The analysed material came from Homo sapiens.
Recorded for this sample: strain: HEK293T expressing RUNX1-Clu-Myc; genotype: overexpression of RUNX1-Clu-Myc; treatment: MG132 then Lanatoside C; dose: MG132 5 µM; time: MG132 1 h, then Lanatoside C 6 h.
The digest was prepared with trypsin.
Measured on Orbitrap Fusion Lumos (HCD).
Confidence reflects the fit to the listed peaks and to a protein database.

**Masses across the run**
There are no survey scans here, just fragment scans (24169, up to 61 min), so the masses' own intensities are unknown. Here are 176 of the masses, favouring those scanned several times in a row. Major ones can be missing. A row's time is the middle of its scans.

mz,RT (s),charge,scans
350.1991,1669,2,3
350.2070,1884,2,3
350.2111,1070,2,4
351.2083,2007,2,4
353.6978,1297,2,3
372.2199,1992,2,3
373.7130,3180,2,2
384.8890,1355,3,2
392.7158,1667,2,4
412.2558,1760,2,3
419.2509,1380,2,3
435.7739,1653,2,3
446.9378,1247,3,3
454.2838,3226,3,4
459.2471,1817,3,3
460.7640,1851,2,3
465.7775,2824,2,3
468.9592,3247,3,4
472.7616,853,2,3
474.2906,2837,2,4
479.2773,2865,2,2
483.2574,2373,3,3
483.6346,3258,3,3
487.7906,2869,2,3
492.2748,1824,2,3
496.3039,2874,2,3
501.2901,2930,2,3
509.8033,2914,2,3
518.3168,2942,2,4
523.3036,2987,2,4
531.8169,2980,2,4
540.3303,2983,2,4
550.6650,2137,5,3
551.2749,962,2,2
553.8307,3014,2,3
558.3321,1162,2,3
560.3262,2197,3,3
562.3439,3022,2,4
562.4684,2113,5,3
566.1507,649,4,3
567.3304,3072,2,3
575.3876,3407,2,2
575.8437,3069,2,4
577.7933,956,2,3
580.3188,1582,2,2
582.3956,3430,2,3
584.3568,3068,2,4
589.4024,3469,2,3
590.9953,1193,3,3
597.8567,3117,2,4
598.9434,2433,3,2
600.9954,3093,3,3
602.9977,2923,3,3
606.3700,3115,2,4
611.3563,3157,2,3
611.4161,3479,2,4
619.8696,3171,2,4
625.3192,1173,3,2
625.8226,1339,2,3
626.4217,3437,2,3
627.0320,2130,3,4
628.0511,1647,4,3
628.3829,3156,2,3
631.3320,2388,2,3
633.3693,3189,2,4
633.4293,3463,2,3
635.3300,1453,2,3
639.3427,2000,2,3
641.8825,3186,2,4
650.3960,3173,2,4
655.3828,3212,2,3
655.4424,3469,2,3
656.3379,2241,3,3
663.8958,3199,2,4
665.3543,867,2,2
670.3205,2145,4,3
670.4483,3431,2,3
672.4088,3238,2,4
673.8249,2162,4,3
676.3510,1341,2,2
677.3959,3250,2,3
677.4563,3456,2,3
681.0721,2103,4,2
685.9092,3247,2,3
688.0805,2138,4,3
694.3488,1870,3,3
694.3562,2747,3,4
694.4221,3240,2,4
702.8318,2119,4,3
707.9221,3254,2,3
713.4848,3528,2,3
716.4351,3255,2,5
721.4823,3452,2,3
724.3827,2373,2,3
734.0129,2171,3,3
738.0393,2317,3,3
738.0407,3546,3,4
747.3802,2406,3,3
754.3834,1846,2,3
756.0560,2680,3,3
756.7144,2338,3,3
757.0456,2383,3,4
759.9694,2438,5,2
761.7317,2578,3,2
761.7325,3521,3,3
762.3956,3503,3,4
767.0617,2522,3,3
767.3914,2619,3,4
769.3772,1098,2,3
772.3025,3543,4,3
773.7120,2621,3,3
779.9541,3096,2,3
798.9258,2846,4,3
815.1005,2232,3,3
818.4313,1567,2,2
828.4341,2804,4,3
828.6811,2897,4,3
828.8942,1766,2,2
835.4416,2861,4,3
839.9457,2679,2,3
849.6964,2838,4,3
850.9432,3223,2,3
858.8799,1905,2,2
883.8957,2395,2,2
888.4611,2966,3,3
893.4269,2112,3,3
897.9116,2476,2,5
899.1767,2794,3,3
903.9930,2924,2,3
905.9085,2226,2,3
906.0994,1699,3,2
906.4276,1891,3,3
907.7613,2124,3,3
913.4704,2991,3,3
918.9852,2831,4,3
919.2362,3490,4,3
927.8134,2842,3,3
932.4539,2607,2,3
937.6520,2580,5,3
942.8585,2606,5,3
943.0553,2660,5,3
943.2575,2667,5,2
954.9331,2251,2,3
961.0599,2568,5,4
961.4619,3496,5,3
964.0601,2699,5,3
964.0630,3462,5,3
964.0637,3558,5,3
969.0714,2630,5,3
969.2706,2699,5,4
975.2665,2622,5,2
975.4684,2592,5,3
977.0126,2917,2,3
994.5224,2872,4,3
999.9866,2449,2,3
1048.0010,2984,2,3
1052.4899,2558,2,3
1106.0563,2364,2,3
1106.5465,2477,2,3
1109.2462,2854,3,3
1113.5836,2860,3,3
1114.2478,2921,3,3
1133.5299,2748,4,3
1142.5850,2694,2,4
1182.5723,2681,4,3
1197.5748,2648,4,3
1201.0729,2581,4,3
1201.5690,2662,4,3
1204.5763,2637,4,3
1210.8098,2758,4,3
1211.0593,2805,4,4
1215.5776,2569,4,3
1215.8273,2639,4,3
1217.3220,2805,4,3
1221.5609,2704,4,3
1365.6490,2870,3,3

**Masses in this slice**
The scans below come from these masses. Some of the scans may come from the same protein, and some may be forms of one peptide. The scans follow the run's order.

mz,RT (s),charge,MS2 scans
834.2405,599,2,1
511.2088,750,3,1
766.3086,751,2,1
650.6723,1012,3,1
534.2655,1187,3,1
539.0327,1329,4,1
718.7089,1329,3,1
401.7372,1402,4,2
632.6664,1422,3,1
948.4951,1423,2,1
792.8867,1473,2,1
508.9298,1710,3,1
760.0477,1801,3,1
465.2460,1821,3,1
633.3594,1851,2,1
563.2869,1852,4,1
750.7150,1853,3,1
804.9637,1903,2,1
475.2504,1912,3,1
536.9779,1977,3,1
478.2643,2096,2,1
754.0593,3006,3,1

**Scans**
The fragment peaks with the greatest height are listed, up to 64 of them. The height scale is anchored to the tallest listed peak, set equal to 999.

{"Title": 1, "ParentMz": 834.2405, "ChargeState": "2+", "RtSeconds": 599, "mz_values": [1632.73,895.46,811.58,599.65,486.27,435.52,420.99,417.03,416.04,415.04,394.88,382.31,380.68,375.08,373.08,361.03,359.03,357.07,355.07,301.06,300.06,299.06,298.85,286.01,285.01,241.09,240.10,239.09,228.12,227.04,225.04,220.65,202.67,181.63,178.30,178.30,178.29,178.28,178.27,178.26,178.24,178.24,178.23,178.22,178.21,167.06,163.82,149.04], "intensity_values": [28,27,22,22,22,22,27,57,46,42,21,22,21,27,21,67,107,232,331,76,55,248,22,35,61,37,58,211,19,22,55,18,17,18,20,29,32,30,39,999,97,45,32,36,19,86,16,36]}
Rank 1: no peptide assigned

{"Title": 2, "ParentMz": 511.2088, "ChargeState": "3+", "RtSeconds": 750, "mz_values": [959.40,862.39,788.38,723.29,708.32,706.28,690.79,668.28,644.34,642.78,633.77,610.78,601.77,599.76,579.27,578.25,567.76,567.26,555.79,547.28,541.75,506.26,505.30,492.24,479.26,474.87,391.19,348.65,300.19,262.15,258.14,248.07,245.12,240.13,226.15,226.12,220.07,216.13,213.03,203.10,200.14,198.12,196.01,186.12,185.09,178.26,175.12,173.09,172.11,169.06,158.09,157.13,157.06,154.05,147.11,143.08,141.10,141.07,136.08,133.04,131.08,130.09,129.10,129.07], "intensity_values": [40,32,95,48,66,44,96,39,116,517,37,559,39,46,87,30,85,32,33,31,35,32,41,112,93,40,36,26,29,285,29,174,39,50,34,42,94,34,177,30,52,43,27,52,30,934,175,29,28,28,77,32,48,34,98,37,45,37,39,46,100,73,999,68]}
Rank 1: SC[Carbamidomethyl]SDRAM[Oxidation]ESTESR 0.99
Source protein: Double-stranded RNA-specific adenosine deaminase (ADAR, P55265)
Assigned peaks: {"610.78": "y11-CH4SO²⁺", "642.78": "y11²⁺", "262.15": "y2", "175.12": "y1", "248.07": "b2", "492.24": "y4", "220.07": "a2", "579.27": "y5", "158.09": "y1-NH3", "708.32": "y6", "133.04": "imm(C(cam))", "245.12": "y2-NH3", "633.77": "y11-H2O²⁺", "391.19": "y3", "541.75": "y9²⁺", "862.39": "y8-CH4SO"}

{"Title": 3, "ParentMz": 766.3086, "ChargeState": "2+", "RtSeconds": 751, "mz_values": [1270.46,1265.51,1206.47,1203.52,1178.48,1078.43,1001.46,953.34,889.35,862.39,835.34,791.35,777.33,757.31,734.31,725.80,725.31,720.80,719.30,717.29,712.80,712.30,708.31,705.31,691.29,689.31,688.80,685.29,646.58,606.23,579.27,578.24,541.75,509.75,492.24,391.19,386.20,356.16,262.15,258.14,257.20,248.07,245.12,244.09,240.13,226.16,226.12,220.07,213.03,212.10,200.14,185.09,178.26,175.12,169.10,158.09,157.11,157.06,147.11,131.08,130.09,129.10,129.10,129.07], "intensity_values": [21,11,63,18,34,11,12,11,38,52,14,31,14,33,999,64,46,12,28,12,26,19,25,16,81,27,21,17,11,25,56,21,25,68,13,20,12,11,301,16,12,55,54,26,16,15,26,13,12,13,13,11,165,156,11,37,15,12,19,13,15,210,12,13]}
Same neutral mass as scan 2, in a different charge state and at about the same time. Recurring here: scan 2's b2, y1, y2, y3, y4, y5, y6 and y9²⁺.
Rank 1: SC[Carbamidomethyl]SDRAM[Oxidation]ESTESR 0.99
Source protein: Double-stranded RNA-specific adenosine deaminase (ADAR, P55265)
Assigned peaks: {"734.31": "parent-CH4SO²⁺", "262.15": "y2", "175.12": "y1", "691.29": "y6-NH3", "509.75": "y9-CH4SO²⁺", "1206.47": "b11-CH4SO", "579.27": "y5", "248.07": "b2", "245.12": "y2-NH3", "862.39": "y8-CH4SO", "889.35": "b8-CH4SO", "158.09": "y1-NH3", "757.31": "parent-H2O²⁺", "791.35": "y7-CH4SO", "708.31": "y6", "606.23": "b5", "541.75": "y9²⁺", "578.24": "a5", "1270.46": "b11", "391.19": "y3", "157.11": "y1-H2O", "492.24": "y4", "220.07": "a2", "953.34": "b8"}

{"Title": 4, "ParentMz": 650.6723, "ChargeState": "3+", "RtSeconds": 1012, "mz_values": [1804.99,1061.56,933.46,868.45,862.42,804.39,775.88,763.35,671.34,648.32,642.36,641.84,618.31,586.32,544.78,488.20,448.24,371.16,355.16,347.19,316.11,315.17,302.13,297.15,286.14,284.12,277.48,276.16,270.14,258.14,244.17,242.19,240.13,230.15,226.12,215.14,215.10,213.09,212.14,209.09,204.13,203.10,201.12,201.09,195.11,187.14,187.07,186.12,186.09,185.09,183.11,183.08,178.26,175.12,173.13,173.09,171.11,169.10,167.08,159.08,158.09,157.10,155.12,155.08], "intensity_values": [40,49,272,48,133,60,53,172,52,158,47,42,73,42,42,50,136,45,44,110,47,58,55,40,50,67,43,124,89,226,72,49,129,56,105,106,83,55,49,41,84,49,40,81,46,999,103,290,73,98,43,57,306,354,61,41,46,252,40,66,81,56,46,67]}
Rank 1: TLKGE[Carbamidomethyl]TTTKAVDAETAEK 0.40; TLK[Carbamidomethyl]GETTTKAVDAETAEK 0.30
Source protein: Immunoglobulin G-binding protein G (spg, P06654, Streptococcus sp.), a common contaminant, if the peptide is right
Assigned peaks (top candidate): {"187.14": "a2", "186.12": "int(KG)", "933.46": "y9", "258.14": "y2-H2O", "763.35": "y7", "648.32": "y6", "448.24": "y4", "862.42": "y8", "276.16": "y2", "347.19": "y3", "215.14": "b2", "187.07": "int(DA)", "185.09": "int(TT-H2O)", "215.10": "int(VD)", "201.09": "int(AE)", "155.08": "int(TA-H2O)", "284.12": "int(AET-H2O)", "159.08": "int(DA-CO)", "804.39": "y15²⁺", "183.08": "int(AE-H2O)", "230.15": "int(TK)", "302.13": "int(AET)", "775.88": "y14²⁺", "286.14": "int(AVD)", "212.14": "int(TK-H2O)", "242.19": "int(LK)", "203.10": "int(TT)", "1061.56": "y10", "868.45": "y16²⁺", "316.11": "int(DAE)", "171.11": "int(AV)", "586.32": "b5", "173.09": "int(TA)"}

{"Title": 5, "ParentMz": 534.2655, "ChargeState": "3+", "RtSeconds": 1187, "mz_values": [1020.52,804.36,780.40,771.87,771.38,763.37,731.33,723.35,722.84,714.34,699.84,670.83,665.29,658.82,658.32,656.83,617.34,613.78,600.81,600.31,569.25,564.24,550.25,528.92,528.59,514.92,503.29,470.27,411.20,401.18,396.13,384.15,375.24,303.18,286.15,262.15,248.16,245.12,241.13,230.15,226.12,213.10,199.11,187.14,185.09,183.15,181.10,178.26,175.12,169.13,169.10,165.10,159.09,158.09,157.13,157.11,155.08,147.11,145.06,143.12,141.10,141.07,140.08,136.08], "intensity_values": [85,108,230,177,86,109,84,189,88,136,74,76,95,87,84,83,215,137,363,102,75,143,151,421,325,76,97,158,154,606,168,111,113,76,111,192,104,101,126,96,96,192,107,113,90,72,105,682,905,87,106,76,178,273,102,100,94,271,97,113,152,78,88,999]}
Rank 1: REDYTRYNQLSR 0.99
Source protein: U3 small nucleolar ribonucleoprotein protein IMP3 (IMP3, Q9NV31)
Assigned peaks: {"136.08": "imm(Y)", "175.12": "y1", "401.18": "b3", "528.92": "parent-NH3³⁺+i", "600.81": "y9²⁺", "528.59": "parent-NH3³⁺", "158.09": "y1-NH3", "780.40": "y6", "617.34": "y5", "262.15": "y2", "411.20": "b6²⁺", "564.24": "b4", "613.78": "b9²⁺", "714.34": "y11-NH3²⁺", "375.24": "y3", "384.15": "b3-NH3", "286.15": "b2", "763.37": "y6-NH3", "804.36": "b6-NH3", "600.31": "y5-NH3", "245.12": "y2-NH3", "157.11": "y1-H2O", "503.29": "y4", "665.29": "b5", "722.84": "y11²⁺", "658.82": "y10²⁺+i", "1020.52": "y8-NH3", "658.32": "y10²⁺"}

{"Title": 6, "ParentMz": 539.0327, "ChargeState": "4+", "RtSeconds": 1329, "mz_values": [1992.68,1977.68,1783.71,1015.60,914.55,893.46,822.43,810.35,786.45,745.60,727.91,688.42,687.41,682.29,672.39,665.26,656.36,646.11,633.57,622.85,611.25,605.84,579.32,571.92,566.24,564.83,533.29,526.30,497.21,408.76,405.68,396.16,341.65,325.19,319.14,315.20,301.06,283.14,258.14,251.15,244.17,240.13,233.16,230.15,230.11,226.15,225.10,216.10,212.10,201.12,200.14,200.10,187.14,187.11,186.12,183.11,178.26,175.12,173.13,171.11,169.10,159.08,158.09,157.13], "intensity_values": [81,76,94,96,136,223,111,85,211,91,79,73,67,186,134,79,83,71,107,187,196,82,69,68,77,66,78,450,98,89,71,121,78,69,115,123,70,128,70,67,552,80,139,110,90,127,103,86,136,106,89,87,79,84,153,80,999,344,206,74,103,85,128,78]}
Rank 1: SQHSGNAQVTQTKFLPNAPK 0.99
Source protein: ATP-dependent RNA helicase DDX1 (DDX1, Q92499)
Assigned peaks: {"244.17": "y2", "526.30": "y5", "786.45": "y7", "611.25": "b6", "622.85": "y11²⁺", "682.29": "b7", "914.55": "y8", "672.39": "y12²⁺", "283.14": "int(PNA)", "226.15": "y2-H2O", "315.20": "y3", "396.16": "int(HSGN)", "497.21": "b5", "1015.60": "y9", "216.10": "b2", "810.35": "b8", "665.26": "b7-NH3", "727.91": "y13-NH3²⁺", "341.65": "b7²⁺", "405.68": "b8²⁺", "325.19": "int(LPN)"}

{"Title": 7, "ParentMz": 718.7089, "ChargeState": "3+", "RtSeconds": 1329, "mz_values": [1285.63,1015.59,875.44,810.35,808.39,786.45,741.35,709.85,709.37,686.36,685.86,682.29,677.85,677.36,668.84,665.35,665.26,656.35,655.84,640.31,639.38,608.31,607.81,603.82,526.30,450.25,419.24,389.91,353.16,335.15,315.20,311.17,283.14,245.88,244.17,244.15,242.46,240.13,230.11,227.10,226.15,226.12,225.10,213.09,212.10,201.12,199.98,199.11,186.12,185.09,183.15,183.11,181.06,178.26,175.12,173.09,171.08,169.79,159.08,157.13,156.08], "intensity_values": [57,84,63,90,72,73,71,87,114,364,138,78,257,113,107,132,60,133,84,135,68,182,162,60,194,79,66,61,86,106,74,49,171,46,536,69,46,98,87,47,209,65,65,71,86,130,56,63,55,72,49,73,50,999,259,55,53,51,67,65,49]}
Rank 1: SQHSGNAQVTQTKFLPNAPK at M+1 0.90
Source protein: ATP-dependent RNA helicase DDX1 (DDX1, Q92499)
Assigned peaks: {"244.17": "y2", "226.15": "y2-H2O", "526.30": "y5", "283.14": "int(PNA)", "335.15": "b3-H2O", "810.35": "b8", "353.16": "b3", "1015.59": "y9", "682.29": "b7", "315.20": "y3", "786.45": "y7", "639.38": "y6", "665.26": "b7-NH3"}

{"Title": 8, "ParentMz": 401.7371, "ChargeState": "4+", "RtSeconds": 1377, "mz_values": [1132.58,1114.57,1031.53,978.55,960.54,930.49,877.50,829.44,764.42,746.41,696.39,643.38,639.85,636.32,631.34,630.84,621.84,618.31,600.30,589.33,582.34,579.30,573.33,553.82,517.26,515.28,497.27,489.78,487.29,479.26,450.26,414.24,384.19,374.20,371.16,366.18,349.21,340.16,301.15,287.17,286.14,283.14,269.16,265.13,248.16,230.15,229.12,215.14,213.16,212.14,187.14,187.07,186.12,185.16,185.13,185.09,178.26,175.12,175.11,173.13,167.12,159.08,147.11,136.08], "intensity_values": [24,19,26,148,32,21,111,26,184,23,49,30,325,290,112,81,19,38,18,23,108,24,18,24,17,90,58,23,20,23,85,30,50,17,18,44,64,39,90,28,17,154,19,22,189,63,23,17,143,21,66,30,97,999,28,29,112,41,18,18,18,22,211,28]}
Rank 1: LVIN[Deamidated]GKTLKGETTTK 0.99
Source protein: Immunoglobulin G-binding protein G (spg, P06654, Streptococcus sp.), a common contaminant
Assigned peaks: {"185.16": "a2", "639.85": "y12²⁺", "636.32": "y6", "147.11": "y1", "248.16": "y2", "764.42": "y7", "978.55": "y9", "213.16": "b2", "631.34": "y12-H2O²⁺+i", "877.50": "y8", "582.34": "y11²⁺", "186.12": "int(GK)", "301.15": "int(N[Deamidated]GK)", "450.26": "y4", "630.84": "y12-H2O²⁺", "187.14": "int(TL-CO)", "349.21": "y3", "230.15": "y2-H2O", "696.39": "y13²⁺", "618.31": "y6-H2O", "960.54": "y9-H2O", "414.24": "int(IN[Deamidated]GK)", "187.07": "int(GE)", "287.17": "int(GKT)", "579.30": "y5", "553.82": "y10²⁺", "489.78": "y9²⁺", "229.12": "int(IN[Deamidated])", "746.41": "y7-H2O", "159.08": "int(GE-CO)", "269.16": "int(GKT-H2O)", "573.33": "y11-H2O²⁺", "175.11": "y3²⁺", "286.14": "int(IN[Deamidated]G)", "374.20": "y7-NH3²⁺", "215.14": "int(TL)"}

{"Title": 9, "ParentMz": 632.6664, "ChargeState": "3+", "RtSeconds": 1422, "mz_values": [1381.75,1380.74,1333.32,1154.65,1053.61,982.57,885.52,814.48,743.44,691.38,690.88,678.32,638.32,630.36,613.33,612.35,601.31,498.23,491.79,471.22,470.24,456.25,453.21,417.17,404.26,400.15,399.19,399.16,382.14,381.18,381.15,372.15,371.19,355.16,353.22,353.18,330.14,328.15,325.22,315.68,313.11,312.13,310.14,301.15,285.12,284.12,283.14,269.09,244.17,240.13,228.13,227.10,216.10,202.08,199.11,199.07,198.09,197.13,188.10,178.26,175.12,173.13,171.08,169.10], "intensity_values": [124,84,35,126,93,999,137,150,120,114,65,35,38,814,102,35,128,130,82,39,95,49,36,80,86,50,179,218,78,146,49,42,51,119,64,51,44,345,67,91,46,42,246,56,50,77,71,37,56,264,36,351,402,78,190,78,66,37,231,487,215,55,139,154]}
Rank 1: NTNSVPETAPAAIPETKR 0.99
Source protein: Double-stranded RNA-specific adenosine deaminase (ADAR, P55265)
Assigned peaks: {"982.57": "y9", "630.36": "y5", "216.10": "b2", "227.10": "int(PE)", "328.15": "int(PET)", "240.13": "int(APA)", "310.14": "int(PET-H2O)", "188.10": "a2", "399.16": "b4-H2O", "175.12": "y1", "199.11": "int(PE-CO)", "399.19": "int(PETA)", "169.10": "int(AP)", "814.48": "y7", "885.52": "y8", "498.23": "b5-H2O", "1154.65": "y11", "1381.75": "y13+i", "743.44": "y6", "613.33": "y5-NH3", "1053.61": "y10", "315.68": "y5²⁺", "404.26": "y3", "1380.74": "y13", "491.79": "y9²⁺", "417.17": "b4", "199.07": "b2-NH3", "202.08": "int(NS)", "283.14": "int(NSV-H2O)", "198.09": "b2-H2O", "690.88": "y13²⁺", "353.22": "int(PAAI)", "301.15": "int(NSV)", "400.15": "b4-NH3", "456.25": "int(PETK)", "313.11": "b3-NH3", "330.14": "b3", "312.13": "b3-H2O", "197.13": "int(VP)", "612.35": "y5-H2O"}

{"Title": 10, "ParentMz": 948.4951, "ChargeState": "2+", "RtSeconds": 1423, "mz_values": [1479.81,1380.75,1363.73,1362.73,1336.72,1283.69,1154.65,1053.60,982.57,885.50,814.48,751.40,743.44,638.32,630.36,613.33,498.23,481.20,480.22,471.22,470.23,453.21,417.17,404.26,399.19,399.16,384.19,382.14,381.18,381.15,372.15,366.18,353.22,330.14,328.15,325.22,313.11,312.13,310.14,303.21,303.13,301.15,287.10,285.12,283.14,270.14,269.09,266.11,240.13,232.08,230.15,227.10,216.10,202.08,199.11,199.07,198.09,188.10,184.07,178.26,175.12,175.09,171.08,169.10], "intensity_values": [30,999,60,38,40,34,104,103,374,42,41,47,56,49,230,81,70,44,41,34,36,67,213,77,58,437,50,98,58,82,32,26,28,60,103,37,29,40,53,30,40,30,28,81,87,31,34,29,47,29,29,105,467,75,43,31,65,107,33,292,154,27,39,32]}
The same neutral mass as scan 9, at another charge and at about the same time. The peaks in common include scan 9's y3, y5, y6, y7, y9, y10, y11 and y13.
Rank 1: NTNSVPETAPAAIPETKR 0.99
Source protein: Double-stranded RNA-specific adenosine deaminase (ADAR, P55265)
Assigned peaks: {"1380.75": "y13", "216.10": "b2", "399.16": "b4-H2O", "982.57": "y9", "630.36": "y5", "417.17": "b4", "175.12": "y1", "188.10": "a2", "227.10": "int(PE)", "1154.65": "y11", "1053.60": "y10", "328.15": "int(PET)", "283.14": "int(NSV-H2O)", "285.12": "int(TNS-H2O)", "613.33": "y5-NH3", "404.26": "y3", "202.08": "int(NS)", "498.23": "b5-H2O", "198.09": "b2-H2O", "330.14": "b3", "1363.73": "y13-NH3", "399.19": "int(PETA)", "743.44": "y6", "310.14": "int(PET-H2O)", "240.13": "int(APA)", "199.11": "int(PE-CO)", "814.48": "y7", "312.13": "b3-H2O", "303.13": "int(TNS)", "1362.73": "y13-H2O", "1283.69": "y12", "184.07": "int(NS-H2O)", "169.10": "int(AP)", "199.07": "b2-NH3", "270.14": "int(TAP)", "1479.81": "y14", "303.21": "y2", "301.15": "int(NSV)", "313.11": "b3-NH3", "230.15": "int(TK)", "353.22": "int(PAAI)"}

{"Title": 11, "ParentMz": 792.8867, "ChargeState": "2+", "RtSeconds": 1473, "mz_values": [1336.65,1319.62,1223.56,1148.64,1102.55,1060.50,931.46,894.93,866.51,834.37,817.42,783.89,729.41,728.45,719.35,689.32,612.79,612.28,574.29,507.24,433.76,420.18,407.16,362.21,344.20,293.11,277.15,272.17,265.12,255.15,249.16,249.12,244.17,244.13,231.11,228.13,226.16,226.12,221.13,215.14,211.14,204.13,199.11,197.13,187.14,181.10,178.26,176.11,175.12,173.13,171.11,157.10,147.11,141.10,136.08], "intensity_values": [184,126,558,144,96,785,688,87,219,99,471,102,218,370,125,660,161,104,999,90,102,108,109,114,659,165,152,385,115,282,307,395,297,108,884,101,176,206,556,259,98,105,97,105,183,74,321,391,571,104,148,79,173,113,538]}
Rank 1: FTLYENKDSTNPR 0.99
Source protein: DNA-directed RNA polymerase I subunit RPA49 (POLR1E, Q9GZS1)
Assigned peaks: {"574.29": "y5", "231.11": "b2-H2O", "1060.50": "y9", "931.46": "y8", "689.32": "y6", "344.20": "b3-H2O", "175.12": "y1", "1223.56": "y10", "221.13": "a2", "136.08": "imm(Y)", "817.42": "y7", "249.12": "b2", "272.17": "y2", "249.16": "int(LY-CO)", "255.15": "y2-NH3", "215.14": "int(TL)", "1336.65": "y11", "187.14": "int(TL-CO)", "293.11": "int(YE)", "277.15": "int(LY)", "1319.62": "y11-NH3", "719.35": "y12²⁺", "265.12": "int(YE-CO)", "362.21": "b3", "407.16": "int(YEN)", "244.13": "int(KD)", "197.13": "int(TL-H2O)", "612.28": "y10²⁺", "783.89": "parent-H2O²⁺", "507.24": "int(TLYE)"}

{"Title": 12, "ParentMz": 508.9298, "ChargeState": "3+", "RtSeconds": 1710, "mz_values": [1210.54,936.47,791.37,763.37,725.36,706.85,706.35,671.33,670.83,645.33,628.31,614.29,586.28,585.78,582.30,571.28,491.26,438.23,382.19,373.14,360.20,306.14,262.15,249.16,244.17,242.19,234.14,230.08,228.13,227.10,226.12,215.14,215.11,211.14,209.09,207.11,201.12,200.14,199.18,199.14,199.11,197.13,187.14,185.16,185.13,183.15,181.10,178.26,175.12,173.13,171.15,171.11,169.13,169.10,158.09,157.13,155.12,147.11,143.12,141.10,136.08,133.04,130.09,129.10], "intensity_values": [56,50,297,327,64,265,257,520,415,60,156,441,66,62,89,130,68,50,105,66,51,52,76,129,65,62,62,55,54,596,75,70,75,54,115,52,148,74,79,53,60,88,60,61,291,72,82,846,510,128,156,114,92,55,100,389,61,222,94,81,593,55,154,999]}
Rank 1: LALGGC[Carbamidomethyl]TNRPFYR 0.98
Source protein: Small ribosomal subunit protein bS16m (MRPS16, Q9Y3D3)
Assigned peaks: {"136.08": "imm(Y)", "671.33": "y11²⁺+i", "175.12": "y1", "614.29": "y10²⁺", "670.83": "y11²⁺", "157.13": "a2", "185.13": "b2", "706.85": "y12²⁺+i", "706.35": "y12²⁺", "158.09": "y1-NH3", "582.30": "y4", "586.28": "y9²⁺+i", "585.78": "y9²⁺", "1210.54": "y10-NH3", "133.04": "imm(C(cam))", "228.13": "int(LGG)", "936.47": "y7-NH3"}

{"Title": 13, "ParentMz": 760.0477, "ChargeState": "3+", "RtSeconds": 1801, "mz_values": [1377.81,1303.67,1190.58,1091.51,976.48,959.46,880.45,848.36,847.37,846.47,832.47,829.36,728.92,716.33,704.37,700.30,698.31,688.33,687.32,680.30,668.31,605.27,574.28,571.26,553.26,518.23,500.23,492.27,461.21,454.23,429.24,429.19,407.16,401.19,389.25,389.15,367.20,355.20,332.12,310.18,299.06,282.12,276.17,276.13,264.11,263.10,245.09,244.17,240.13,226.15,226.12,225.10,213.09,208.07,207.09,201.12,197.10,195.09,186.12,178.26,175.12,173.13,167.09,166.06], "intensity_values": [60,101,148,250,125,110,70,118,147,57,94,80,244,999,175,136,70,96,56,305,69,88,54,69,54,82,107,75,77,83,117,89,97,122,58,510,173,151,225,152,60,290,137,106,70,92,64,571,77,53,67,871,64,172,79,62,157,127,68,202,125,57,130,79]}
Rank 1: SHGFAAEFKLVDQSGPPHEPK 0.99
Source protein: Double-stranded RNA-specific adenosine deaminase (ADAR, P55265)
Assigned peaks: {"225.10": "b2", "244.17": "y2", "282.12": "b3", "1091.51": "y10", "704.37": "y6", "197.10": "a2", "355.20": "y3-H2O", "1190.58": "y11", "847.37": "b8", "700.30": "b7", "976.48": "y9", "401.19": "a4", "959.46": "y9-NH3", "500.23": "b5", "276.13": "int(GFA)", "1303.67": "y12", "429.19": "b4", "829.36": "b8-H2O", "207.09": "b2-H2O", "461.21": "int(PPHE)", "264.11": "b3-H2O", "571.26": "b6", "389.25": "int(FKL)", "553.26": "b6-H2O", "226.15": "y2-H2O"}

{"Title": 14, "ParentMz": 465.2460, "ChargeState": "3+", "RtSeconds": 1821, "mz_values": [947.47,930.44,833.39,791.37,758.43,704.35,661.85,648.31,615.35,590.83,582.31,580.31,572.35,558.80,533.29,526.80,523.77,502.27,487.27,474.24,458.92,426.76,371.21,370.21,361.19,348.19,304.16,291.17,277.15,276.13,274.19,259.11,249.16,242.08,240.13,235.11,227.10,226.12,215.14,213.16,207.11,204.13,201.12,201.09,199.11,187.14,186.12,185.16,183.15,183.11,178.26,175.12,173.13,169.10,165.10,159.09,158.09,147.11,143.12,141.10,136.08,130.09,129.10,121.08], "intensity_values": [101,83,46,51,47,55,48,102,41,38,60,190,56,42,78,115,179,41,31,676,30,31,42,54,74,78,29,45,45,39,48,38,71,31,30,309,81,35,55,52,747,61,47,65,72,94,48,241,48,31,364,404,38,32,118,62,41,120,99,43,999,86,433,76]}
Rank 1: AYLVPENFRER 0.99
Source protein: E3 ubiquitin-protein ligase ZNF598 (ZNF598, Q86UK7)
Assigned peaks: {"136.08": "imm(Y)", "207.11": "a2", "474.24": "y7²⁺", "175.12": "y1", "235.11": "b2", "185.16": "int(LV-CO)", "580.31": "y9²⁺", "523.77": "y8²⁺", "947.47": "y7", "930.44": "y7-NH3", "227.10": "int(PE)", "348.19": "b3", "361.19": "y5²⁺", "199.11": "int(PE-CO)", "249.16": "int(YL-CO)", "704.35": "y5-NH3", "213.16": "int(LV)", "661.85": "y10²⁺", "833.39": "y6-NH3", "277.15": "int(YL)", "158.09": "y1-NH3", "304.16": "y2"}

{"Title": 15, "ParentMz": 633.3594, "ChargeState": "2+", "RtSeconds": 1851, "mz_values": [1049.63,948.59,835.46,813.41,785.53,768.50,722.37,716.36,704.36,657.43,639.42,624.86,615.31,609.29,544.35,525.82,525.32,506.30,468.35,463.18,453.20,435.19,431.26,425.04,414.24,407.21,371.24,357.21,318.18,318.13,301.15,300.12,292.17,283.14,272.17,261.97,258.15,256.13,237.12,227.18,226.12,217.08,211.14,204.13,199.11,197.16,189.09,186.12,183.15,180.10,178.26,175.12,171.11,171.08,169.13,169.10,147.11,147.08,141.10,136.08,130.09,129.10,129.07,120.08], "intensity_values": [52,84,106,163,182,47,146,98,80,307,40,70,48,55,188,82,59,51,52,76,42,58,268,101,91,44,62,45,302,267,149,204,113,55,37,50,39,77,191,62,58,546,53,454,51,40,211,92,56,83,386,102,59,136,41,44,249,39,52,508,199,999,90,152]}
Rank 1: TDTYKLILNGK 0.99
Source protein: Immunoglobulin G-binding protein G (spg, P06654, Streptococcus sp.), a common contaminant
Assigned peaks: {"129.10": "y1-H2O", "217.08": "b2", "136.08": "imm(Y)", "204.13": "y2", "657.43": "y6", "318.18": "y3", "431.26": "y4", "318.13": "b3", "147.11": "y1", "189.09": "a2", "300.12": "b3-H2O", "130.09": "y1-NH3", "544.35": "y5", "785.53": "y7", "301.15": "y3-NH3", "722.37": "b6", "292.17": "int(YK)", "835.46": "b7", "186.12": "y2-H2O", "414.24": "y4-NH3", "948.59": "y8", "704.36": "b6-H2O", "463.18": "b4-H2O", "227.18": "int(LI)", "525.32": "y9²⁺", "609.29": "b5", "1049.63": "y9", "468.35": "int(KLIL)", "506.30": "int(TYKL)", "768.50": "y7-NH3"}

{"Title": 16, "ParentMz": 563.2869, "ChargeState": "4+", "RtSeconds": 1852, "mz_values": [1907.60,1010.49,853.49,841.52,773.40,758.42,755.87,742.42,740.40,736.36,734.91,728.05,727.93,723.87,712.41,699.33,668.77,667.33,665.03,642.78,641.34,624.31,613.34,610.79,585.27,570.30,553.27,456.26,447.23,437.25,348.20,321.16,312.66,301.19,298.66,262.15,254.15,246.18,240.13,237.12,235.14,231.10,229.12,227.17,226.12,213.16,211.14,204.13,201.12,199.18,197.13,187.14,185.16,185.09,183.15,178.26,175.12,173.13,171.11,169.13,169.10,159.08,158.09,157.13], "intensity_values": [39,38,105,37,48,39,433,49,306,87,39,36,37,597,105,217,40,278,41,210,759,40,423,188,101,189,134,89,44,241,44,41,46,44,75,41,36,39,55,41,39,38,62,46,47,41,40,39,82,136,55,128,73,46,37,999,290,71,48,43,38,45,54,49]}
Rank 1: ARDINAVLIDM[Oxidation]ERQGDVYR 0.99
Source protein: Double-stranded RNA-specific adenosine deaminase (ADAR, P55265)
Assigned peaks: {"641.34": "b6", "723.87": "y12-CH4SO²⁺", "755.87": "y12²⁺", "613.34": "a6", "740.40": "b7", "175.12": "y1", "667.33": "y11-CH4SO²⁺", "437.25": "y3", "699.33": "y11²⁺", "642.78": "y10²⁺", "570.30": "b5", "610.79": "y10-CH4SO²⁺", "199.18": "int(LI-CO)", "553.27": "b5-NH3", "712.41": "a7", "853.49": "b8", "585.27": "y9²⁺", "456.26": "b4", "201.12": "int(DI-CO)", "185.16": "int(VL-CO)", "229.12": "int(DI)", "158.09": "y1-NH3", "171.11": "int(AV)", "227.17": "int(LI)", "312.66": "b6-NH3²⁺", "447.23": "y7²⁺", "321.16": "y2-NH3", "213.16": "int(VL)", "624.31": "b6-NH3"}

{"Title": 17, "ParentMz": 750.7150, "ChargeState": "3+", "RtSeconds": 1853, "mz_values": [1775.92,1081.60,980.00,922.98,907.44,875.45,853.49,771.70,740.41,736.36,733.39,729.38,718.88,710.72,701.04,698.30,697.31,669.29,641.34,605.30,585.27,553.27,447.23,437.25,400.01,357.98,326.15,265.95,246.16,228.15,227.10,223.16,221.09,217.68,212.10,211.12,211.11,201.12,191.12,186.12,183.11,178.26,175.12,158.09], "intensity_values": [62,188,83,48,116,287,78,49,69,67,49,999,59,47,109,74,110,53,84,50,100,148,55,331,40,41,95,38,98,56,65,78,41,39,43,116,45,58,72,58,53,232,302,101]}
Same neutral mass as scan 16, in a different charge state and at about the same time. The peaks in common include scan 16's b6, b7, b8, y1, y3, y7²⁺ and y9²⁺.
Rank 1: ARDINAVLIDM[Oxidation]ERQGDVYR 0.90
Source protein: Double-stranded RNA-specific adenosine deaminase (ADAR, P55265)
Assigned peaks: {"729.38": "parent-CH4SO³⁺", "437.25": "y3", "175.12": "y1", "875.45": "y7-H2O", "1081.60": "b10", "553.27": "b5-NH3", "211.12": "b2-NH3", "907.44": "b16²⁺", "158.09": "y1-NH3", "585.27": "y9²⁺", "326.15": "b3-NH3", "641.34": "b6", "853.49": "b8", "740.41": "b7", "228.15": "b2", "447.23": "y7²⁺"}

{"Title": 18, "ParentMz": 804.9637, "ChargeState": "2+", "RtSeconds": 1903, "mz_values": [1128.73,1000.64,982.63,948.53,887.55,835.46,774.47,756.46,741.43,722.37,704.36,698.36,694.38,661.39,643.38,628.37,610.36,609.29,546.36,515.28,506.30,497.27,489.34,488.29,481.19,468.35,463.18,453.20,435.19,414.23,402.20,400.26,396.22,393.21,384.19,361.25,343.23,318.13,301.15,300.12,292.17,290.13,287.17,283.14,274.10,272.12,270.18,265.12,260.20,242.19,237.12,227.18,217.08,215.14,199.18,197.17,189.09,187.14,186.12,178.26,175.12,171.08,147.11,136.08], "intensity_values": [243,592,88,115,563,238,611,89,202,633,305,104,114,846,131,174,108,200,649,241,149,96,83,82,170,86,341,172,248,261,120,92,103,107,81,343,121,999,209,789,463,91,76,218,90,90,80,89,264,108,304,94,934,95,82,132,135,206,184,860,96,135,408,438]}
Relative to scan 15, this peptide measures about 343.21 Da heavier. Shared peaks include that scan's b2, b3, b5, b6, b7 and y1. Moved by the same mass: scan 15's y3 to 661.39 (y6 here), y4 to 774.47 (y7 here), y5 to 887.55 (y8 here), y6 to 1000.64 (y9 here), y7 to 1128.73 (y10 here).
Rank 1: TDTYKLILN[Deamidated]GKTLK 0.99
Source protein: Immunoglobulin G-binding protein G (spg, P06654, Streptococcus sp.), a common contaminant
Assigned peaks: {"318.13": "b3", "217.08": "b2", "661.39": "y6", "300.12": "b3-H2O", "546.36": "y5", "722.37": "b6", "774.47": "y7", "1000.64": "y9", "887.55": "y8", "292.17": "int(YK)", "136.08": "imm(Y)", "147.11": "y1", "361.25": "y3", "463.18": "b4-H2O", "704.36": "b6-H2O", "237.12": "int(TY-CO)", "260.20": "y2", "414.23": "int(LN[Deamidated]GK)", "1128.73": "y10", "835.46": "b7", "301.15": "int(N[Deamidated]GK)", "187.14": "int(TL-CO)", "609.29": "b5", "186.12": "int(GK)", "453.20": "a4", "481.19": "b4", "506.30": "int(TYKL)", "189.09": "a2", "643.38": "y6-H2O", "343.23": "y3-H2O", "402.20": "int(N[Deamidated]GKT)", "948.53": "b8", "694.38": "a6", "242.19": "y2-H2O", "393.21": "int(TYK)", "215.14": "int(TL)", "227.18": "int(LI)", "400.26": "int(GKTL)", "290.13": "a3", "756.46": "y7-H2O", "265.12": "int(TY)", "982.63": "y9-H2O", "468.35": "int(KLIL)", "489.34": "y4", "199.18": "int(LI-CO)", "287.17": "int(GKT)"}

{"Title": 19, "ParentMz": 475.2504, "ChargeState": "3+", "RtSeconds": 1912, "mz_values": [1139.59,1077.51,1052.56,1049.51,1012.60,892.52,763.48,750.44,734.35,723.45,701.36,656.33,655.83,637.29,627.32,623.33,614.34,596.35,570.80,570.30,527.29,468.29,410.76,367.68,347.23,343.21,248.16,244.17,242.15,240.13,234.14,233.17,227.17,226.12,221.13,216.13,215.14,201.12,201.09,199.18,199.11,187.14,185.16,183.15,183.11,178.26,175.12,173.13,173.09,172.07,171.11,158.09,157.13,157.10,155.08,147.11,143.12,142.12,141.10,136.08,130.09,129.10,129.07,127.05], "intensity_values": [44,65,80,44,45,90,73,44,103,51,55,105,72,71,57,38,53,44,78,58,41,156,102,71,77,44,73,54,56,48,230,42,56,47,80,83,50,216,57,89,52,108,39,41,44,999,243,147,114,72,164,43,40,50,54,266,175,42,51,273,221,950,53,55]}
Rank 1: LGNSC[Carbamidomethyl]EFRLLSK 0.99
Source protein: Double-stranded RNA-specific adenosine deaminase (ADAR, P55265)
Assigned peaks: {"129.10": "y1-H2O", "147.11": "y1", "234.14": "y2", "130.09": "y1-NH3", "143.12": "a2", "171.11": "b2", "656.33": "y11²⁺+i", "892.52": "y7", "216.13": "y2-H2O", "1052.56": "y8", "570.80": "y9²⁺+i", "347.23": "y3", "763.48": "y6", "655.83": "y11²⁺", "1077.51": "b9", "570.30": "y9²⁺", "627.32": "y10²⁺", "1139.59": "y9", "1049.51": "a9"}

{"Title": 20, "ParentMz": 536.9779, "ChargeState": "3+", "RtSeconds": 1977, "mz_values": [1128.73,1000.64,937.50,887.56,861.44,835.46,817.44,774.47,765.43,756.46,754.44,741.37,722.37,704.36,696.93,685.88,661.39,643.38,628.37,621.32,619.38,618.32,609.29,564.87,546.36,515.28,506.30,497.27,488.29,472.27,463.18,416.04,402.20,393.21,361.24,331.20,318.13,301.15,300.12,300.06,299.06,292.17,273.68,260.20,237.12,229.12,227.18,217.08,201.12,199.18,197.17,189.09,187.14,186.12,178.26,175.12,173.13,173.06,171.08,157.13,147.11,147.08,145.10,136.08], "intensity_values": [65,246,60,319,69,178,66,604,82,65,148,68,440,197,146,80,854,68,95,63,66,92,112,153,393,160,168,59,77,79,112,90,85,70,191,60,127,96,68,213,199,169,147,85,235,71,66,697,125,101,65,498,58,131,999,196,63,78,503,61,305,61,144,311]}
The same neutral mass as scan 18, in a different charge state. Shared peaks include that scan's y2, y3, y5, y6, y7, y8, y9 and y10.
Rank 1: TDTYKLILN[Deamidated]GKTLK 0.99
Source protein: Immunoglobulin G-binding protein G (spg, P06654, Streptococcus sp.), a common contaminant
Assigned peaks: {"661.39": "y6", "217.08": "b2", "774.47": "y7", "189.09": "a2", "722.37": "b6", "546.36": "y5", "887.56": "y8", "136.08": "imm(Y)", "147.11": "y1", "1000.64": "y9", "704.36": "b6-H2O", "361.24": "y3", "835.46": "b7", "292.17": "int(YK)", "506.30": "int(TYKL)", "564.87": "y10²⁺", "754.44": "y13²⁺", "273.68": "y5²⁺", "696.93": "y12²⁺", "186.12": "int(GK)", "318.13": "b3", "201.12": "int(LN[Deamidated]-CO)", "463.18": "b4-H2O", "609.29": "b5", "199.18": "int(LI-CO)", "301.15": "int(N[Deamidated]GK)", "260.20": "y2", "402.20": "int(N[Deamidated]GKT)", "173.06": "int(N[Deamidated]G)", "229.12": "int(LN[Deamidated])", "393.21": "int(TYK)", "300.12": "b3-H2O", "643.38": "y6-H2O", "227.18": "int(LI)", "817.44": "b7-H2O", "756.46": "y7-H2O", "1128.73": "y10", "331.20": "y6²⁺"}

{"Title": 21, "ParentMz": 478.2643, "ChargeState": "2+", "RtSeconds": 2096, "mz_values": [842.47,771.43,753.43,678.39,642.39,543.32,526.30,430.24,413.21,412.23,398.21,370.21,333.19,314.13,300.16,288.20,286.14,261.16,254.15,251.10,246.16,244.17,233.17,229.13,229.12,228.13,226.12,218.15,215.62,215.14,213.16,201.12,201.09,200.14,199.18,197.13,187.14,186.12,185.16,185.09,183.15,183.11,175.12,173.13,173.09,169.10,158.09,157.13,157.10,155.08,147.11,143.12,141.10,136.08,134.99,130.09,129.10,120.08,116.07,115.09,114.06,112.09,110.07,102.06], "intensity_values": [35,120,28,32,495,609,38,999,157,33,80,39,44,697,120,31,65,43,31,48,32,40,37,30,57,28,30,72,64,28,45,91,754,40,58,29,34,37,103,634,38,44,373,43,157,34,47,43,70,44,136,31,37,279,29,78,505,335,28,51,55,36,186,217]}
Rank 1: [Acetyl]-AAEVLPSAR 0.99
Source protein: DNA-directed RNA polymerase I subunit RPA49 (POLR1E, Q9GZS1)
Assigned peaks: {"430.24": "y4", "201.09": "int(AE)", "314.13": "b3", "185.09": "b2", "543.32": "y5", "642.39": "y6", "175.12": "y1", "102.06": "imm(E)", "173.09": "int(AE-CO)", "300.16": "int(AEV)", "771.43": "y7", "185.16": "int(VL-CO)", "201.12": "int(EV-CO)", "157.10": "a2", "286.14": "a3", "215.62": "y4²⁺", "229.12": "int(EV)", "114.06": "b1", "158.09": "y1-NH3", "213.16": "int(VL)", "333.19": "y3", "526.30": "y5-NH3", "112.09": "imm(R-NH3)", "842.47": "y8", "412.23": "y4-H2O", "246.16": "y2", "229.13": "y2-NH3", "753.43": "y7-H2O"}

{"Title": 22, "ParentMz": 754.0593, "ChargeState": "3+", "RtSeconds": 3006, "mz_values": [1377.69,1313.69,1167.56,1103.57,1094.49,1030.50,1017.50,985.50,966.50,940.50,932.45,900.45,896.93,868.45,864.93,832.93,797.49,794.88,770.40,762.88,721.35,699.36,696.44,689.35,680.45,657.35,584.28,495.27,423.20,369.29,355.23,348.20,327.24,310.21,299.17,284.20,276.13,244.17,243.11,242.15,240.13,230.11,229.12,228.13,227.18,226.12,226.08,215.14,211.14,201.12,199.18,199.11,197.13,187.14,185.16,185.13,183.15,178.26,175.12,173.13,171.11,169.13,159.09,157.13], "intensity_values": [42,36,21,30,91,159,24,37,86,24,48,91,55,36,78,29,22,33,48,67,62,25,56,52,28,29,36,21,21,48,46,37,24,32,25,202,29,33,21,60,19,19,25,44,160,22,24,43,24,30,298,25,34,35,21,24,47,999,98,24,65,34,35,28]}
Rank 1: LLGLAGFFPLHPM[Oxidation]M[Oxidation]ITNAER 0.90
Source protein: Small ribosomal subunit protein bS16m (MRPS16, Q9Y3D3)
Assigned peaks: {"199.18": "a2", "284.20": "b3", "227.18": "b2", "1030.50": "y9-CH4SO", "175.12": "y1", "1094.49": "y9", "900.45": "y16-CH4SO²⁺", "864.93": "y15-CH4SO²⁺", "762.88": "y13-CH4SO²⁺", "721.35": "y12²⁺", "242.15": "int(GLA)", "896.93": "y15²⁺", "689.35": "y12-CH4SO²⁺", "770.40": "b14-H2O²⁺", "932.45": "y16²⁺", "355.23": "int(LGLA)", "1377.69": "y12-CH4SO", "348.20": "int(PLH)", "985.50": "y18-CH4SO²⁺", "794.88": "y13²⁺", "276.13": "int(AGF)", "299.17": "int(GLAG)", "1017.50": "y18²⁺", "423.20": "int(AGFF)", "495.27": "int(FPLH)", "1167.56": "y10-CH4SO"}

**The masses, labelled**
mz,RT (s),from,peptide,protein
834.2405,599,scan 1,unknown,-
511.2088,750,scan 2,SC[Carbamidomethyl]SDRAM[Oxidation]ESTESR,ADAR
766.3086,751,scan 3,SC[Carbamidomethyl]SDRAM[Oxidation]ESTESR,ADAR
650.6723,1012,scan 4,TLKGE[Carbamidomethyl]TTTKAVDAETAEK (only a guess),"spg of Streptococcus sp., a contaminant, if the peptide is right"
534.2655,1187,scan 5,REDYTRYNQLSR,IMP3
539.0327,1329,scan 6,SQHSGNAQVTQTKFLPNAPK,DDX1
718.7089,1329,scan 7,SQHSGNAQVTQTKFLPNAPK at M+1,DDX1
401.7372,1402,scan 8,LVIN[Deamidated]GKTLKGETTTK,"spg of Streptococcus sp., a contaminant"
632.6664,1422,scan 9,NTNSVPETAPAAIPETKR,ADAR
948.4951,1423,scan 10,NTNSVPETAPAAIPETKR,ADAR
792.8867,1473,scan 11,FTLYENKDSTNPR,POLR1E
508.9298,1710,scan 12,LALGGC[Carbamidomethyl]TNRPFYR,MRPS16
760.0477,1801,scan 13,SHGFAAEFKLVDQSGPPHEPK,ADAR
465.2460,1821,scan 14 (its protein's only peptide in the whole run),AYLVPENFRER,ZNF598 (rests on one peptide)
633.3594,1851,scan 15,TDTYKLILNGK,"spg of Streptococcus sp., a contaminant"
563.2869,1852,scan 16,ARDINAVLIDM[Oxidation]ERQGDVYR,ADAR
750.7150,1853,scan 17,ARDINAVLIDM[Oxidation]ERQGDVYR,ADAR
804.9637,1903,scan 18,TDTYKLILN[Deamidated]GKTLK,"spg of Streptococcus sp., a contaminant"
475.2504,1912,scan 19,LGNSC[Carbamidomethyl]EFRLLSK,ADAR
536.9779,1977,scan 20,TDTYKLILN[Deamidated]GKTLK,"spg of Streptococcus sp., a contaminant"
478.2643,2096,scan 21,[Acetyl]-AAEVLPSAR,POLR1E
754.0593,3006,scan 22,LLGLAGFFPLHPM[Oxidation]M[Oxidation]ITNAER,MRPS16

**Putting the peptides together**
- Scans 2, 3, 9, 10, 13, 16, 17 and 19: 5 peptides of Double-stranded RNA-specific adenosine deaminase (ADAR, P55265). These scans cover residues 327-345, 368-385, 626-637, 737-757 and 975-987 of its 1226 residues.
- Scans 8, 15, 18 and 20: 3 peptides of Immunoglobulin G-binding protein G (spg, P06654, Streptococcus sp.), a common contaminant. These scans cover residues 226-239 and 301-315 of its 448 residues. Scan 4 may belong here too.
- Scans 11 and 21: 2 peptides of DNA-directed RNA polymerase I subunit RPA49 (POLR1E, Q9GZS1). These scans cover residues 2-10 and 41-53 of its 419 residues.
- Scans 12 and 22: 2 peptides of Small ribosomal subunit protein bS16m (MRPS16, Q9Y3D3). These scans cover residues 21-33 and 90-109 of its 137 residues.